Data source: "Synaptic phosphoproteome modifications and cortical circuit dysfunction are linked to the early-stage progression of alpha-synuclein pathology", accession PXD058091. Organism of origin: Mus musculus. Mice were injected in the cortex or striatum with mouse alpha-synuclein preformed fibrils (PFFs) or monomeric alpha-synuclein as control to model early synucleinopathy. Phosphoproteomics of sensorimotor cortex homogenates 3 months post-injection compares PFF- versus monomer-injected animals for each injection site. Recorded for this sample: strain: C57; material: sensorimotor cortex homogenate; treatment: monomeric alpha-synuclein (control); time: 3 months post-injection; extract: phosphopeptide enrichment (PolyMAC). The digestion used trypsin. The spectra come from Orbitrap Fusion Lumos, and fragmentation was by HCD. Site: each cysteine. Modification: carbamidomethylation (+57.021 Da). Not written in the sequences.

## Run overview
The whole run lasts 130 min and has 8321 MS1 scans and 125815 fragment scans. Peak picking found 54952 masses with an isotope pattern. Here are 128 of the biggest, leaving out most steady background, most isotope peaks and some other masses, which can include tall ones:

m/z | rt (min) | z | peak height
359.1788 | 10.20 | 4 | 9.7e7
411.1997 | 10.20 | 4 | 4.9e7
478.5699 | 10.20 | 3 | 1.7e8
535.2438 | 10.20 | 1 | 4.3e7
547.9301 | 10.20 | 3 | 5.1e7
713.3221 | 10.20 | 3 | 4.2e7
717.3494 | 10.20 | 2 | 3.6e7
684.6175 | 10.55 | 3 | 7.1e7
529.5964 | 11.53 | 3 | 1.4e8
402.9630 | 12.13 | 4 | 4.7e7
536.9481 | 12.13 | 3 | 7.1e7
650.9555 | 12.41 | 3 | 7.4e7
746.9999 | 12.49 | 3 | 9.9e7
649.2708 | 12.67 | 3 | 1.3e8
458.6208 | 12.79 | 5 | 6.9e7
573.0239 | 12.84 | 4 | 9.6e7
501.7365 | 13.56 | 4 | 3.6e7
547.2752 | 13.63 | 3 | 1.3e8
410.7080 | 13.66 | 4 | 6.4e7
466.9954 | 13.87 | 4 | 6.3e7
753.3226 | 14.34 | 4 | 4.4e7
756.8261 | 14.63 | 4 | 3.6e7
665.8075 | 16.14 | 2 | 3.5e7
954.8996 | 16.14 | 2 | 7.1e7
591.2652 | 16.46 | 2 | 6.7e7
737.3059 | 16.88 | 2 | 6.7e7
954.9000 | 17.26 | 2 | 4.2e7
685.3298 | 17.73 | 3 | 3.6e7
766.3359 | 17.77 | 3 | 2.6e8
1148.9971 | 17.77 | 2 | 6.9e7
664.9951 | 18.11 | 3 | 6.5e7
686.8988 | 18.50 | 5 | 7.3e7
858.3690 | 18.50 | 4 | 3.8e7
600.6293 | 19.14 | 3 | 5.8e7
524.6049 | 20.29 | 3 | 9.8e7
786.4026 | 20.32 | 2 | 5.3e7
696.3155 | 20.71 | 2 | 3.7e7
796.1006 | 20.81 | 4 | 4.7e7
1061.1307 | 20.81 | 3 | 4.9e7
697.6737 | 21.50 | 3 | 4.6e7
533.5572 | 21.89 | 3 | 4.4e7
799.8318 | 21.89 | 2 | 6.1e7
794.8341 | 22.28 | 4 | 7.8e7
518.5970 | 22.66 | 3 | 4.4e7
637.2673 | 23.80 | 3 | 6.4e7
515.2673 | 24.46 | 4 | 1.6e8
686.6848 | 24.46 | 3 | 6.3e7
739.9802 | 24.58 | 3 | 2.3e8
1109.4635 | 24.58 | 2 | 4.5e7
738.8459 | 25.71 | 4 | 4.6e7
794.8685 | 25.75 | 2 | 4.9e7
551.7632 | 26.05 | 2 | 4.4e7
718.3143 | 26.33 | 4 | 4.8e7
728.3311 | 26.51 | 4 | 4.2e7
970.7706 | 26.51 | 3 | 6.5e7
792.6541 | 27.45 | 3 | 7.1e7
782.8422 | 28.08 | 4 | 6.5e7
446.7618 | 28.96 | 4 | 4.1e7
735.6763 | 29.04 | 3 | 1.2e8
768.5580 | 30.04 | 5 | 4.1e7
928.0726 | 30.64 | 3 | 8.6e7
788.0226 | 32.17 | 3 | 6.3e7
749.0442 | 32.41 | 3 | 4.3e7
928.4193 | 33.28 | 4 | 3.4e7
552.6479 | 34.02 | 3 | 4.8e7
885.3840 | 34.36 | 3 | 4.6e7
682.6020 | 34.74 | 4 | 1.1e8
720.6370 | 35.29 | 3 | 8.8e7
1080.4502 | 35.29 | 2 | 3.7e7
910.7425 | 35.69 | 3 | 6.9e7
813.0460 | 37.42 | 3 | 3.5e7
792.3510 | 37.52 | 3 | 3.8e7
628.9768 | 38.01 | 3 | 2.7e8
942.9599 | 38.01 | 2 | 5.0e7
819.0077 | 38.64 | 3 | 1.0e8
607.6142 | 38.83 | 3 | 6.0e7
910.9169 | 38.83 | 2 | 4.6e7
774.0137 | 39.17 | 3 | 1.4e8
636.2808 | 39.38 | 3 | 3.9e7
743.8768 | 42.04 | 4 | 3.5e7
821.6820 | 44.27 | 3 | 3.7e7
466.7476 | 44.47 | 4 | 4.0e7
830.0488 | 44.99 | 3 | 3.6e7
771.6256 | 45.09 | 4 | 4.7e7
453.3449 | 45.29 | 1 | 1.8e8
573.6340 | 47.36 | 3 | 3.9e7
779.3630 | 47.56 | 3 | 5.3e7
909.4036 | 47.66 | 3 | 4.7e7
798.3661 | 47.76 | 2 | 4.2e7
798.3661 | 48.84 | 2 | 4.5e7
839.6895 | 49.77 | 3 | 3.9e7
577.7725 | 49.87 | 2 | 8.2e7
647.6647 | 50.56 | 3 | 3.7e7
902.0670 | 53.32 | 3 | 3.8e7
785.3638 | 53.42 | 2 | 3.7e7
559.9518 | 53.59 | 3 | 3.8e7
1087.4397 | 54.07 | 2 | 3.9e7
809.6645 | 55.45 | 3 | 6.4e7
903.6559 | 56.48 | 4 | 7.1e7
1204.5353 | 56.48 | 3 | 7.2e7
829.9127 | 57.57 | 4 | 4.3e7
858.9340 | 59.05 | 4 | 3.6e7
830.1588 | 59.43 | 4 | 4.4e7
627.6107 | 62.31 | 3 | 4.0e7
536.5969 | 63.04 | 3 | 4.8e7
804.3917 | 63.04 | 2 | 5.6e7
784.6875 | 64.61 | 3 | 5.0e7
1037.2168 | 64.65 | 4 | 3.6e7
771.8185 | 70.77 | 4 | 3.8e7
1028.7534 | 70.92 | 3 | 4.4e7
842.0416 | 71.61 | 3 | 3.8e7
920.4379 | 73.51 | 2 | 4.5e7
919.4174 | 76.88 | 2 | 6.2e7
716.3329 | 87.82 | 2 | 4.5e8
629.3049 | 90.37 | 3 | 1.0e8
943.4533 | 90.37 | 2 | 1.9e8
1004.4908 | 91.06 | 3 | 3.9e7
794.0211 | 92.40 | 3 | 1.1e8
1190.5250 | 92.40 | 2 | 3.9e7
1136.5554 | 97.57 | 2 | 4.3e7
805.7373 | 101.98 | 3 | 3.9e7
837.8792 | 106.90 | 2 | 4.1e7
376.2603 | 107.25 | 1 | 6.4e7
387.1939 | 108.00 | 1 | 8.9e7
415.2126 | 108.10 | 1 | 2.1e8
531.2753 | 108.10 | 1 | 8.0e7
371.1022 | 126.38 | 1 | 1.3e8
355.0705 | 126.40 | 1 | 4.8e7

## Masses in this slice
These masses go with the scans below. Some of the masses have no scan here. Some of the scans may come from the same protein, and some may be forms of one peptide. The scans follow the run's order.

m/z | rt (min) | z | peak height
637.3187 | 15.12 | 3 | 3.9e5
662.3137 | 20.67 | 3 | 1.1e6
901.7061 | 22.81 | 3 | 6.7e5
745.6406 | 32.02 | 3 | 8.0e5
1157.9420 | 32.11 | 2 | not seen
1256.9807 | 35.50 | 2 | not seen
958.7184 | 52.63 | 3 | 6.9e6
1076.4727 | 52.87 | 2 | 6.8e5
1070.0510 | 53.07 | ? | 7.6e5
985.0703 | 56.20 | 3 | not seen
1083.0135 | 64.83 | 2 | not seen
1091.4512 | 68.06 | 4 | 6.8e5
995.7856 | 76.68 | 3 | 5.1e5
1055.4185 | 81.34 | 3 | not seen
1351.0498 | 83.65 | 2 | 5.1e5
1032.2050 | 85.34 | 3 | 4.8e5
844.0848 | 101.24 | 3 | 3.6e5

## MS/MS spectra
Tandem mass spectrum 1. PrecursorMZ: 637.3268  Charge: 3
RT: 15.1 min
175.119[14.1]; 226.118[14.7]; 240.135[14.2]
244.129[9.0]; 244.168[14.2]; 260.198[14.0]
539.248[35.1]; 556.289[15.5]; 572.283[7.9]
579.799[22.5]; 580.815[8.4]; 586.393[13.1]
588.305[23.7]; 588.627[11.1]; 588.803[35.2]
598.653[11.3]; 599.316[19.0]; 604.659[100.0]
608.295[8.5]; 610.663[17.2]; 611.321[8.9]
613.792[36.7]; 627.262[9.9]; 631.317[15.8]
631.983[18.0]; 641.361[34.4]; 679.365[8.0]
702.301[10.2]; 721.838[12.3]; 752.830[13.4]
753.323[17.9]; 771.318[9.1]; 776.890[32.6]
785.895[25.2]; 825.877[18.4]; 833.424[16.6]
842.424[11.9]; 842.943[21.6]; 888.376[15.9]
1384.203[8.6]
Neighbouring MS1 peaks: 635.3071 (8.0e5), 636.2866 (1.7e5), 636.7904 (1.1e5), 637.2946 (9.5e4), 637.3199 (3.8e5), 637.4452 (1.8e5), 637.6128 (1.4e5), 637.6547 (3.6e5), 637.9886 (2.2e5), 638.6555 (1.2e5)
Explained peaks: no assignments
First choice: unidentified

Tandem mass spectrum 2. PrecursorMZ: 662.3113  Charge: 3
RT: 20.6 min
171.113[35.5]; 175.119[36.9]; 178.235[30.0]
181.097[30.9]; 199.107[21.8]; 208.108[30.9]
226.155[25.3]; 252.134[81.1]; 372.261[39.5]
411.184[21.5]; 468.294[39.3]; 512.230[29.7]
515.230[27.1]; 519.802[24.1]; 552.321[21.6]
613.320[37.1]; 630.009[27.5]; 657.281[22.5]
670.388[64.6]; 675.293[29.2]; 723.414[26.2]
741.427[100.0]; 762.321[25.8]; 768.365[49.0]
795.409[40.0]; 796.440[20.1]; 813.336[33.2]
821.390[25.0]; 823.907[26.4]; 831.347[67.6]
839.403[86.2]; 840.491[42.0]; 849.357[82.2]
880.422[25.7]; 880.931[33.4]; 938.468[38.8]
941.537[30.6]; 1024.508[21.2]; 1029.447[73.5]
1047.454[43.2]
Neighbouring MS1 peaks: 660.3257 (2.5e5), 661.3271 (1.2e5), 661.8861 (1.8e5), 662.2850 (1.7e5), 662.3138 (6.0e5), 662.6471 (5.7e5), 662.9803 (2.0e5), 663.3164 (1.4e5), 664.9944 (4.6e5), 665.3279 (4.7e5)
Explained peaks: 372.261: y3+ +PKK | 768.365: y6+ +TQS[+79.9663] | 839.403: y7+ +A | 938.468: y8+ +V | 411.184: b4+ | 512.230: b5+ +T | 675.293: b6+ +Y | 762.321: b7+ +S | 849.357: b8+ +S | 1047.454: b10+ +PT | 670.388: y6-H3PO4+ | 741.427: y7-H3PO4+ | 821.390: y7-H2O+ | 840.491: y8-H3PO4+ | 941.537: y9-H3PO4+ | 519.802: y10-H3PO4++ | 657.281: b6-H2O+ | 831.347: b8-H2O+ | 1029.447: b10-H2O+ | 515.230: b10-H2O++ | 171.113: int(VA) | 181.097: int(PT-H2O) | 199.107: int(PT) | 226.155: int(PK)
First choice: AAMHTYSSPTVATQS[+79.9663]PKK
Posterior probability: 0.99
Other contenders: none
Source protein: Probable ATP-dependent RNA helicase DDX20 (Ddx20, Q9JJY4)

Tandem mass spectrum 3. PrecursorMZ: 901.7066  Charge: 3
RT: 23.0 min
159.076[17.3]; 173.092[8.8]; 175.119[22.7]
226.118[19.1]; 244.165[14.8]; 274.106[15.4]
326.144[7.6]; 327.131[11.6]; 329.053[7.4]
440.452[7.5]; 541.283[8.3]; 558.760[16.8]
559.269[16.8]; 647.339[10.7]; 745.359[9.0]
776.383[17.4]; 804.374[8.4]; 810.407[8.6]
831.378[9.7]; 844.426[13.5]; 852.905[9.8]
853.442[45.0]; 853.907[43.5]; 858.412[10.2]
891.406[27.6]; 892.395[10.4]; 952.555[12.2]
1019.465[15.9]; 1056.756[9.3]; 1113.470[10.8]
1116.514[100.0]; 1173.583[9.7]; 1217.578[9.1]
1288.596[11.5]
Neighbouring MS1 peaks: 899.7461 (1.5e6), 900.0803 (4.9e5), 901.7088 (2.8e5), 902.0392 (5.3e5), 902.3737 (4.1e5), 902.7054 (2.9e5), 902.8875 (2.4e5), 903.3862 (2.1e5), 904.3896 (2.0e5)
Explained peaks: 175.119: y1+ +R | 647.339: y5+ | 776.383: y6+ +E | 891.406: y7+ +D | 1019.465: y8+ +Q | 1116.514: y9+ +P | 558.760: y9++ | 1217.578: y10+ +T | 1288.596: y11+ +A | 159.076: b2+ +SA | 274.106: b3+ +D | 745.359: b8+ | 327.131: b4-H2O+ | 173.092: int(AT) | 226.118: int(PQ)
First choice: SADAGSQKDS[+79.9663]DDSAATPQDETIEER
Posterior probability: 0.35
Other contenders: SADAGSQKDSDDS[+79.9663]AATPQDETIEER, 0.30; SADAGS[+79.9663]QKDSDDSAATPQDETIEER, 0.25
The peaks do not settle the modification site.
Source protein: Isoform 3 of Triple functional domain protein (Trio, Q0KL02-3) (or a close relative)

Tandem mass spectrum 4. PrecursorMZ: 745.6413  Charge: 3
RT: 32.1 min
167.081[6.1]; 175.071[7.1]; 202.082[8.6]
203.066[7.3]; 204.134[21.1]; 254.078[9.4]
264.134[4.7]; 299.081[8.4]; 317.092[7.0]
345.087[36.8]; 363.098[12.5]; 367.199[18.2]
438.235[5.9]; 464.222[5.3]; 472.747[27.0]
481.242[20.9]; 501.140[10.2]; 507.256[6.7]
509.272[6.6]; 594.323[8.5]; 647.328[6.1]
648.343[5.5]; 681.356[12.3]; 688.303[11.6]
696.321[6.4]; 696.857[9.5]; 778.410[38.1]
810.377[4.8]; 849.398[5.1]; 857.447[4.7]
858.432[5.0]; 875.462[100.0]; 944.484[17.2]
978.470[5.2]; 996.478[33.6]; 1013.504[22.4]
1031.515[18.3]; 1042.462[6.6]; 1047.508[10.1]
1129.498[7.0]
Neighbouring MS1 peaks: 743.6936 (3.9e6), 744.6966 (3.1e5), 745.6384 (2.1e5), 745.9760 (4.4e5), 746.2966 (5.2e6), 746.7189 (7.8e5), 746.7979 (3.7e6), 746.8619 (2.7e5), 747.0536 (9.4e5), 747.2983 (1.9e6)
Explained peaks: 849.398: y8+ | 1047.508: y10+ +PT
First choice: MSPMGTASGSNS[+79.9663]PTSDSASVQR
Posterior probability: 0.30
Other contenders: MS[+79.9663]PMGTASGSNSPTSDSASVQR, 0.15
The peaks do not settle the modification site.
Source protein: AN1-type zinc finger protein 5 (Zfand5, O88878), if the peptide is right

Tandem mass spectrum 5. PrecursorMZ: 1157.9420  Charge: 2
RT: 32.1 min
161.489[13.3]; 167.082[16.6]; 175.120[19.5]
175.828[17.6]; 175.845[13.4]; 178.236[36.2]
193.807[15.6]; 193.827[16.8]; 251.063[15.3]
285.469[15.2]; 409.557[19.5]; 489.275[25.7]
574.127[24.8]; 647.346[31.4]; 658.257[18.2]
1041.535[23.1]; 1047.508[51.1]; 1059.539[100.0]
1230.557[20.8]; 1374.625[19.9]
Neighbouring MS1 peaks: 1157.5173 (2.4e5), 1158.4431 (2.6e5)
Explained peaks: 175.120: y1+ +R | 489.275: y4+ +SVQ | 647.346: y6+ +SA | 1047.508: y10+ | 1230.557: y12-H3PO4+ | 1374.625: y14-H3PO4+ | 658.257: b7-H3PO4+
First choice: MS[+79.9663]PMGTASGSNS[+79.9663]PTSDSASVQR
Posterior probability: 0.55
Other contenders: MSPMGT[+79.9663]ASGSNS[+79.9663]PTSDSASVQR, 0.10; MSPMGTAS[+79.9663]GSNS[+79.9663]PTSDSASVQR, 0.10; MS[+79.9663]PMGTASGS[+79.9663]NSPTSDSASVQR, 0.10
The peaks do not settle the modification site.
Source protein: AN1-type zinc finger protein 5 (Zfand5, O88878)

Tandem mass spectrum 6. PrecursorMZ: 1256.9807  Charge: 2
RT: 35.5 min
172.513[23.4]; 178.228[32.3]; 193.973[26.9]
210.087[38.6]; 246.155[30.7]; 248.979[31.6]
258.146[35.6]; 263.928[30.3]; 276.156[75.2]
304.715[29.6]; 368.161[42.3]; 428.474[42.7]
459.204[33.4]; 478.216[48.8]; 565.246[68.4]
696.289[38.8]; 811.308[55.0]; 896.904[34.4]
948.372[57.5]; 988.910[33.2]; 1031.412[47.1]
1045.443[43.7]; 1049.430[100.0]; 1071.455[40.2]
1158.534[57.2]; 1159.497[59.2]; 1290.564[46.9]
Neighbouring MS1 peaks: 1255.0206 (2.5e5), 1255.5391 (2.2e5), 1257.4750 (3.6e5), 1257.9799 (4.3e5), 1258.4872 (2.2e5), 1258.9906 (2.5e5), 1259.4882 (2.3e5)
Explained peaks: 276.156: y2+ +EK | 478.216: y4+ +SD | 565.246: y5+ +S | 696.289: y6+ +M | 811.308: y7+ +D | 948.372: y8+ +H | 1049.430: y9+ +T | 1290.564: y11+ +LQ | 258.146: y2-H2O+ | 1031.412: y9-H2O+ | 988.910: y18-H3PO4++ | 1045.443: y19-H3PO4++
First choice: AS[+79.9663]SIDS[+79.9663]ASNTELQTHDMSSDEK
Posterior probability: 0.25
Other contenders: ASS[+79.9663]IDS[+79.9663]ASNTELQTHDMSSDEK, 0.25; ASS[+79.9663]IDSAS[+79.9663]NTELQTHDMSSDEK, 0.15; AS[+79.9663]SIDSAS[+79.9663]NTELQTHDMSSDEK, 0.15
The peaks do not settle the modification site.
Source protein: Lipopolysaccharide-responsive and beige-like anchor protein (Lrba, Q9ESE1), if the peptide is right

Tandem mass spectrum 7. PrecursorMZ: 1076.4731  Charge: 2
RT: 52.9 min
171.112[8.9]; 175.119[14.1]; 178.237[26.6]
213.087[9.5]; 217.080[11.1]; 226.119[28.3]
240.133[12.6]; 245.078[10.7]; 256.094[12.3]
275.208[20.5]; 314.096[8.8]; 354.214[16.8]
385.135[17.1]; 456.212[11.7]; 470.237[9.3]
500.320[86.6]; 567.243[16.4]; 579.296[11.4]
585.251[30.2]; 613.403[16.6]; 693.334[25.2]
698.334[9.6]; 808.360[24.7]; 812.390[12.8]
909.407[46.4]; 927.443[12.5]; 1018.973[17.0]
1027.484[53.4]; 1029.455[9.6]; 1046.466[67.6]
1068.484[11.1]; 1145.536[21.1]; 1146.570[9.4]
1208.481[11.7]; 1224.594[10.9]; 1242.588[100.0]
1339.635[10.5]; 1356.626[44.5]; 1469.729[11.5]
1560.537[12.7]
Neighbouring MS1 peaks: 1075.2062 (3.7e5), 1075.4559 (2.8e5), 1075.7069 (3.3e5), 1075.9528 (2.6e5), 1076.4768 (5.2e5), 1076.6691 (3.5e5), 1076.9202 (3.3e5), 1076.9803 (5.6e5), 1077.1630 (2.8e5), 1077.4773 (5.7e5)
Explained peaks: 175.119: y1+ +R | 693.334: y5+ | 808.360: y6+ +D | 909.407: y7+ +T | 1046.466: y8+ +H | 1145.536: y9+ +V | 1242.588: y10+ +P | 1356.626: y11+ +N | 1469.729: y12+ +I | 240.133: b3-H3PO4+ | 456.212: b5-H3PO4+ | 585.251: b6-H3PO4+ | 698.334: b7-H3PO4+ | 1027.484: precursor-H3PO4++ | 171.112: int(LG) | 217.080: int(SE)
First choice: S[+79.9663]LGSEEINPVHTDNFQER
Posterior probability: 0.90
Other contenders: SLGS[+79.9663]EEINPVHTDNFQER, 0.10
The peaks do not settle the modification site.
Source protein: Fractalkine (Cx3cl1, O35188)

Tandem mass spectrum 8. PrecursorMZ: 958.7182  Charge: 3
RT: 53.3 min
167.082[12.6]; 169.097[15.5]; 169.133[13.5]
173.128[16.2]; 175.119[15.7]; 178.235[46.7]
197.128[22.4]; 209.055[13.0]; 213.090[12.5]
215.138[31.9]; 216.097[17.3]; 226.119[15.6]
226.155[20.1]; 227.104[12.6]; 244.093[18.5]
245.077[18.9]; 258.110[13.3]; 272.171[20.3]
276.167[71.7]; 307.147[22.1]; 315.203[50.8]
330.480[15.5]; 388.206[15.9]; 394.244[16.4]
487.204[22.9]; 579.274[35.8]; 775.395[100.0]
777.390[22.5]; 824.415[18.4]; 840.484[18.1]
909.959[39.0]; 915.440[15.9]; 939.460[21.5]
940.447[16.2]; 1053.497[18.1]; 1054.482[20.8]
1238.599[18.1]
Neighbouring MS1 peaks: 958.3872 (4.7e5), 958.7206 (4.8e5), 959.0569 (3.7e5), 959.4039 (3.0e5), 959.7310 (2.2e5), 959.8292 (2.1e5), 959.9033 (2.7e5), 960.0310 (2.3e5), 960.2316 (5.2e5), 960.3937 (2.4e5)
Explained peaks: no assignments
First choice: not identified

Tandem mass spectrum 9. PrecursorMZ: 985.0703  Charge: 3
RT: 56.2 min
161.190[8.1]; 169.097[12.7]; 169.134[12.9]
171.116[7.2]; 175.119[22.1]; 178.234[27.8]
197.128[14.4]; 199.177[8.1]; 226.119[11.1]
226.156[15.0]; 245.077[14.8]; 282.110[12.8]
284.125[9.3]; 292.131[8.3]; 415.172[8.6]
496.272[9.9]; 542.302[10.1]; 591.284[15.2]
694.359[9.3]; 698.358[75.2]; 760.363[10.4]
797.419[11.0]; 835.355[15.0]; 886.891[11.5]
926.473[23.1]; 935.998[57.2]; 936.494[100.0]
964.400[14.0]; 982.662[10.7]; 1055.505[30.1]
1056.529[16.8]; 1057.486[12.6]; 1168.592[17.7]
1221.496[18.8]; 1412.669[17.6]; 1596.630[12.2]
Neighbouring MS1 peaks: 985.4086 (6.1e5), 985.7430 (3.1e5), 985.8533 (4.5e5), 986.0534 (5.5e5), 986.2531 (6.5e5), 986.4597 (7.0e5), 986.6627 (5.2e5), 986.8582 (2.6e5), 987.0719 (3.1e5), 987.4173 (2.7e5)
Explained peaks: 175.119: y1+ +R | 698.358: y6+ | 797.419: y7+ +V | 926.473: y8+ +E | 1055.505: y9+ +E | 1168.592: y10+ +I | 1412.669: y12+ +DE | 415.172: b3+ +HNY
First choice: HNYS[+79.9663]QDAADACDIDEIEEVPTTSHR
Posterior probability: 0.85
Other contenders: none
Source protein: Neuropilin and tolloid-like protein 1 (Neto1, Q8R4I7)

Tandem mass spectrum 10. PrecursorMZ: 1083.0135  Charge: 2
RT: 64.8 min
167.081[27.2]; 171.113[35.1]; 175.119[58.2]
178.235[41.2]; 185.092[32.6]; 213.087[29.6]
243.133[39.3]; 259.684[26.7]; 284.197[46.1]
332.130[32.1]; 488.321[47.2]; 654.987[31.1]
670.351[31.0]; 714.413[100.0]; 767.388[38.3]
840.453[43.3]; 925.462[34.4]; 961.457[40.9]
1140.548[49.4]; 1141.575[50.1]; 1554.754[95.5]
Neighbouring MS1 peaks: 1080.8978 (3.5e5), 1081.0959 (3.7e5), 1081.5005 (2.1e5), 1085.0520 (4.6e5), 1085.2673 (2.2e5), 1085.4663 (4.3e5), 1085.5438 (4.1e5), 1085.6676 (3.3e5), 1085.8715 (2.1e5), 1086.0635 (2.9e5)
Explained peaks: 175.119: y1+ +R | 488.321: y4+ +SLI | 714.413: y6+ +PE | 171.113: b2+ +AV | 284.197: b3+ +L | 840.453: y8-H3PO4+ | 167.081: int(PS-H2O) | 185.092: int(PS) | 243.133: int(LE)
First choice: AVLETPSTQGQDGS[+79.9663]PESLIR
Posterior probability: 0.90
Other contenders: none
Source protein: Cullin-9 (Cul9, Q80TT8)

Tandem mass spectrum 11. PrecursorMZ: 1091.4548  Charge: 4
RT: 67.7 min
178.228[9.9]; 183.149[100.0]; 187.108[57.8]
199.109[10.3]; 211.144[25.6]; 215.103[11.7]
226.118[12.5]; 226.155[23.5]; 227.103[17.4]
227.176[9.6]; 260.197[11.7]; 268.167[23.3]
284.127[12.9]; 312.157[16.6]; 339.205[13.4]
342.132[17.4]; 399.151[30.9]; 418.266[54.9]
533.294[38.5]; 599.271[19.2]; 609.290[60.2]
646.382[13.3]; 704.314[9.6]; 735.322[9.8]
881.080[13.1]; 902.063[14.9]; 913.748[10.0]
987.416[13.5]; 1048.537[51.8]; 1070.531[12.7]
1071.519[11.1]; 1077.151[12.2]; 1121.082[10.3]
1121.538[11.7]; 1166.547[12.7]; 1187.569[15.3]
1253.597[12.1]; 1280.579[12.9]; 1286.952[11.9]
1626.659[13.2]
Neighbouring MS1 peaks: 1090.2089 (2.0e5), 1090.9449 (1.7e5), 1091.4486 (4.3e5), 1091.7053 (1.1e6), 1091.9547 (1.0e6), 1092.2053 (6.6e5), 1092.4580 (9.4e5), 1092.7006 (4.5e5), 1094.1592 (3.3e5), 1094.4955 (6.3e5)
Explained peaks: no assignments
First choice: unknown

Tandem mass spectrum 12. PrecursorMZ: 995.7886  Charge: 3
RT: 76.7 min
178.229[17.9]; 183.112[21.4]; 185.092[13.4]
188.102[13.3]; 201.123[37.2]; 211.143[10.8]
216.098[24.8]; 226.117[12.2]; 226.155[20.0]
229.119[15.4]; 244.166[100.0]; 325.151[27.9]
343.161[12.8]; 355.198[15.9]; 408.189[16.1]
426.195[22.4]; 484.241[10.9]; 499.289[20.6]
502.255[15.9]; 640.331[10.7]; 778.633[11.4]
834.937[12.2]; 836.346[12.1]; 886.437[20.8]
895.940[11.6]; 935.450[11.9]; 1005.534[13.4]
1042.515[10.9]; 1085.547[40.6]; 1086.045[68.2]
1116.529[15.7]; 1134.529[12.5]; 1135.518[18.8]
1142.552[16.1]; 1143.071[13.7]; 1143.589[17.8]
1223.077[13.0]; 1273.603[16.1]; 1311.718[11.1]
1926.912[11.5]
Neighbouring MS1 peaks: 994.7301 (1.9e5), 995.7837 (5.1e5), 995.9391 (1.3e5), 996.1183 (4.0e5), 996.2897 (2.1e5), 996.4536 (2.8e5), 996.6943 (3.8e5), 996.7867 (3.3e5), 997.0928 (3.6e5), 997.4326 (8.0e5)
Explained peaks: 244.166: y2+ +PK | 502.255: y4+ +EE | 1134.529: y20++ | 229.119: b2+ +EV | 343.161: b3+ +N | 226.155: y2-H2O+ | 355.198: y3-H2O+ | 484.241: y4-H2O+ | 886.437: y16-H3PO4++ | 1085.547: y20-H3PO4++ | 1142.552: y21-H3PO4++ | 325.151: b3-H2O+ | 426.195: b4-H2O+ | 201.123: a2+ | 185.092: int(PS) | 188.102: int(NT-CO) | 216.098: int(NT) | 1086.045: y20-H3PO4++ isotope
First choice: EVNTCNPSTITGTLSRLS[+79.9663]LDEDEEPK
Posterior probability: 0.40
Other contenders: EVNTCNPSTITGTLS[+79.9663]RLSLDEDEEPK, 0.20; EVNTCNPSTIT[+79.9663]GTLSRLSLDEDEEPK, 0.15; EVNTCNPSTITGT[+79.9663]LSRLSLDEDEEPK, 0.10
The peaks do not settle the modification site.
Source protein: Adhesion G protein-coupled receptor B2 (Adgrb2, Q8CGM1)

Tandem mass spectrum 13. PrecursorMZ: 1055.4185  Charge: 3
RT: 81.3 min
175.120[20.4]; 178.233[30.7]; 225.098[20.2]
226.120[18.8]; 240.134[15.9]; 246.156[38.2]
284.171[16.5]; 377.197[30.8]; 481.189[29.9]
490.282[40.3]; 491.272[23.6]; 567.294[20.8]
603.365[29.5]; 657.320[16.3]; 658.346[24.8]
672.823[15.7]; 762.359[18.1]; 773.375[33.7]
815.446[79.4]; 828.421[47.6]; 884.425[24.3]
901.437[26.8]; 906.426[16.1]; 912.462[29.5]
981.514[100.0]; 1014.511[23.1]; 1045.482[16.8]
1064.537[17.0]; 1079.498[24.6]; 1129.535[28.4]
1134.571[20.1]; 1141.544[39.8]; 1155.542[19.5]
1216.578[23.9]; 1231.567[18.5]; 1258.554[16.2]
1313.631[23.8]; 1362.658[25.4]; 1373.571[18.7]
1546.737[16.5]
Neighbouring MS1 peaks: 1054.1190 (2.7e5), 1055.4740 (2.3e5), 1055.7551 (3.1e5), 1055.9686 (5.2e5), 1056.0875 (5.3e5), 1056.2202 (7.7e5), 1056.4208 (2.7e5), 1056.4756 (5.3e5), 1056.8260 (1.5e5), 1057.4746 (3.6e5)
Explained peaks: 175.120: y1+ +R | 246.156: y2+ +A | 377.197: y3+ +M | 490.282: y4+ +L | 603.365: y5+ +L | 815.446: y7+ +PD | 1079.498: y9+ +PS[+79.9663] | 481.189: b4+ | 762.359: b7+ +PLA | 981.514: y9-H3PO4+
First choice: DMPHPLAGSS[+79.9663]SEEAVGGDST[+79.9663]PS[+79.9663]PDLLMAR
Posterior probability: 0.20
Other contenders: DMPHPLAGSSS[+79.9663]EEAVGGDST[+79.9663]PS[+79.9663]PDLLMAR, 0.15; DMPHPLAGSS[+79.9663]SEEAVGGDS[+79.9663]TPS[+79.9663]PDLLMAR, 0.15; DMPHPLAGSSS[+79.9663]EEAVGGDS[+79.9663]TPS[+79.9663]PDLLMAR, 0.10
The peaks do not settle the modification site.
Source protein: Sorting nexin-30 (Snx30, Q8CE50), if the peptide is right

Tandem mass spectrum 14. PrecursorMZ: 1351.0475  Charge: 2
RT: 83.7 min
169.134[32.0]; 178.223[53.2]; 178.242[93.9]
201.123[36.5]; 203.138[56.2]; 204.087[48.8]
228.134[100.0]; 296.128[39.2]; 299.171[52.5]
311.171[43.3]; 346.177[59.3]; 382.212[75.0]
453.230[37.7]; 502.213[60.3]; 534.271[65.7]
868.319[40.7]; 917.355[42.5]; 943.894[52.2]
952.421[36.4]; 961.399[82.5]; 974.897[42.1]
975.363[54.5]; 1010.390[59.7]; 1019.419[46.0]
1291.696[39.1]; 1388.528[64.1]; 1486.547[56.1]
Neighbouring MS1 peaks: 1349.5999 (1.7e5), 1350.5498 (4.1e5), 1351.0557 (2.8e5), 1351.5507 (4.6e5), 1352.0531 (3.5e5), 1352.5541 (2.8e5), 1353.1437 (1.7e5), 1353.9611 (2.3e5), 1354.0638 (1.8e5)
Explained peaks: 203.138: y2+ +LA | 453.230: y4+ +YS | 502.213: b4+ | 1486.547: b13+ | 1388.528: b13-H3PO4+ | 1019.419: b19-H3PO4++ | 299.171: int(NAI) | 311.171: int(PVN)
First choice: DKEETEGNESS[+79.9663]EATS[+79.9663]PVNAIYSLA
Posterior probability: 0.20
Other contenders: DKEETEGNES[+79.9663]SEATS[+79.9663]PVNAIYSLA, 0.20; DKEET[+79.9663]EGNESSEATS[+79.9663]PVNAIYSLA, 0.10
The peaks do not settle the modification site.
Source protein: Neurofascin (Nfasc, Q810U3), if the peptide is right

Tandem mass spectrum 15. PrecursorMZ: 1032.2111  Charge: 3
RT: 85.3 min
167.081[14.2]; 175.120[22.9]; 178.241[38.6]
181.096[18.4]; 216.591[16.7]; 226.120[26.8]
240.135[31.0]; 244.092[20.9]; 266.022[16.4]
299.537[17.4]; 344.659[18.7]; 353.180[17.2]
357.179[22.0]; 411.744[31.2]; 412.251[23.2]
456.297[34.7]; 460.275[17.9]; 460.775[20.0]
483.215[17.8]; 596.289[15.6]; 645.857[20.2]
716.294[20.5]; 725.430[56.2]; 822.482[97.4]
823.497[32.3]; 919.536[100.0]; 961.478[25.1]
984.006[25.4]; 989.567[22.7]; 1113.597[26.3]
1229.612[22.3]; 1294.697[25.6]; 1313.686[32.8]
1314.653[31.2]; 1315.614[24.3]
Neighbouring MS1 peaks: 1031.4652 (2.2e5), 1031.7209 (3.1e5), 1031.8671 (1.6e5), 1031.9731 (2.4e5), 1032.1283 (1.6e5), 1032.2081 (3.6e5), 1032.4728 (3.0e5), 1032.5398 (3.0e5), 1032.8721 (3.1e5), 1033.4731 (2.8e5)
Explained peaks: 175.120: y1+ +R | 456.297: y4+ +PLA | 725.430: y7+ +PTA | 822.482: y8+ +P | 411.744: y8++ | 919.536: y9+ +P | 460.275: y9++ | 240.135: b3-H2O+ | 357.179: int(INE) | 460.775: y9++ isotope
First choice: LSGINEIPRPFS[+79.9663]PPVTSNTSPPPTAPLAR picked at isotope +1
Posterior probability: 0.25
Other contenders: LSGINEIPRPFSPPVTSNTS[+79.9663]PPPTAPLAR picked at isotope +1, 0.20
The peaks do not settle the modification site.
Source protein: F-BAR domain only protein 2 (Fcho2, Q3UQN2), if the peptide is right

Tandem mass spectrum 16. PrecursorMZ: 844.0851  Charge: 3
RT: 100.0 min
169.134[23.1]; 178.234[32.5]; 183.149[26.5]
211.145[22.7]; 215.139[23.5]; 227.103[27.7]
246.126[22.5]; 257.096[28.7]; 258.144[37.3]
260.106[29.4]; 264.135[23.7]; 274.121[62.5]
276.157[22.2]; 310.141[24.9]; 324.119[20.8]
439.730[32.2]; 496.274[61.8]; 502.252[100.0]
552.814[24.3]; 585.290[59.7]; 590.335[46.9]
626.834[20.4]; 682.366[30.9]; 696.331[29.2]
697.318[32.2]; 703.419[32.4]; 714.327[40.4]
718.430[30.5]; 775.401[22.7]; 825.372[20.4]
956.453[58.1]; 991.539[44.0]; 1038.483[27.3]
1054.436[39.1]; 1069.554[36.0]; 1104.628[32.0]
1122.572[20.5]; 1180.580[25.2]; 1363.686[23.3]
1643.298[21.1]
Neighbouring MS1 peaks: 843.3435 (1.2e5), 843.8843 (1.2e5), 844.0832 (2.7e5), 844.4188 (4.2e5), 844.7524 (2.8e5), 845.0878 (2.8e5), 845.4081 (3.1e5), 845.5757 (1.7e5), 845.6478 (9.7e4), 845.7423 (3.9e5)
Explained peaks: 276.157: y2+ +EK | 502.252: y4+ +PE | 1054.436: y8+ | 274.121: b2+ +IC | 439.730: b7++ | 991.539: b8+ +L | 496.274: b8++ | 1104.628: b9+ +I | 552.814: b9++ | 682.366: b11++ +MQ | 258.144: y2-H2O+ | 585.290: y5-H3PO4+ | 714.327: y6-H3PO4+ | 956.453: y8-H3PO4+ | 1069.554: y9-H3PO4+ | 246.126: a2+ | 183.149: int(PL-CO) | 211.145: int(PL) | 227.103: int(PE) | 260.106: int(MQ) | 590.335: int(PLHEL) | 703.419: int(PLHELI)
First choice: ICKPLHELIMQLLEET[+79.9663]PEEK
Posterior probability: 0.99
Other contenders: none
Source protein: Platelet-activating factor acetylhydrolase IB subunit alpha2 (Pafah1b2, Q61206)

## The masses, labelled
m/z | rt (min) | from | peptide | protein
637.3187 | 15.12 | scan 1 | unknown | -
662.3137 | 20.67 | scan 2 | AAMHTYSSPTVATQS[+79.9663]PKK | Ddx20
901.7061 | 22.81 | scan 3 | SADAGSQKDS[+79.9663]DDSAATPQDETIEER (site uncertain) | Trio (or a close relative)
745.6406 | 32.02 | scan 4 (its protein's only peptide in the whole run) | MSPMGTASGSNS[+79.9663]PTSDSASVQR (only a guess) | Zfand5, if the peptide is right (rests on one peptide)
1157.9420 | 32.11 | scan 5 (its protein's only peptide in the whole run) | MS[+79.9663]PMGTASGSNS[+79.9663]PTSDSASVQR (site uncertain) | Zfand5 (rests on one peptide)
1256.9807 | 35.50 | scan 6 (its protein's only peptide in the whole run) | AS[+79.9663]SIDS[+79.9663]ASNTELQTHDMSSDEK (only a guess) | Lrba, if the peptide is right (rests on one peptide)
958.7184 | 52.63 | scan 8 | unknown | -
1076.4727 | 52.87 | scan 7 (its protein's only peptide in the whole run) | S[+79.9663]LGSEEINPVHTDNFQER (site uncertain) | Cx3cl1 (rests on one peptide)
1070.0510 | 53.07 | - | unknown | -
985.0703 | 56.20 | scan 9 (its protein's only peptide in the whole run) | HNYS[+79.9663]QDAADACDIDEIEEVPTTSHR | Neto1 (rests on one peptide)
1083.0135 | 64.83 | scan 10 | AVLETPSTQGQDGS[+79.9663]PESLIR | Cul9
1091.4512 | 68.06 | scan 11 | unknown | -
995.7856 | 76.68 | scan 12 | EVNTCNPSTITGTLSRLS[+79.9663]LDEDEEPK (site uncertain) | Adgrb2
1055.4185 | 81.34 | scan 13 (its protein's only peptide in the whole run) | DMPHPLAGSS[+79.9663]SEEAVGGDST[+79.9663]PS[+79.9663]PDLLMAR (only a guess) | Snx30, if the peptide is right (rests on one peptide)
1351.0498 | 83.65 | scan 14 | DKEETEGNESS[+79.9663]EATS[+79.9663]PVNAIYSLA (only a guess) | Nfasc, if the peptide is right
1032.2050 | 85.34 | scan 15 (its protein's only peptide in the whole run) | LSGINEIPRPFS[+79.9663]PPVTSNTSPPPTAPLAR picked at isotope +1 (only a guess) | Fcho2, if the peptide is right (rests on one peptide)
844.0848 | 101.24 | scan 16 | ICKPLHELIMQLLEET[+79.9663]PEEK | Pafah1b2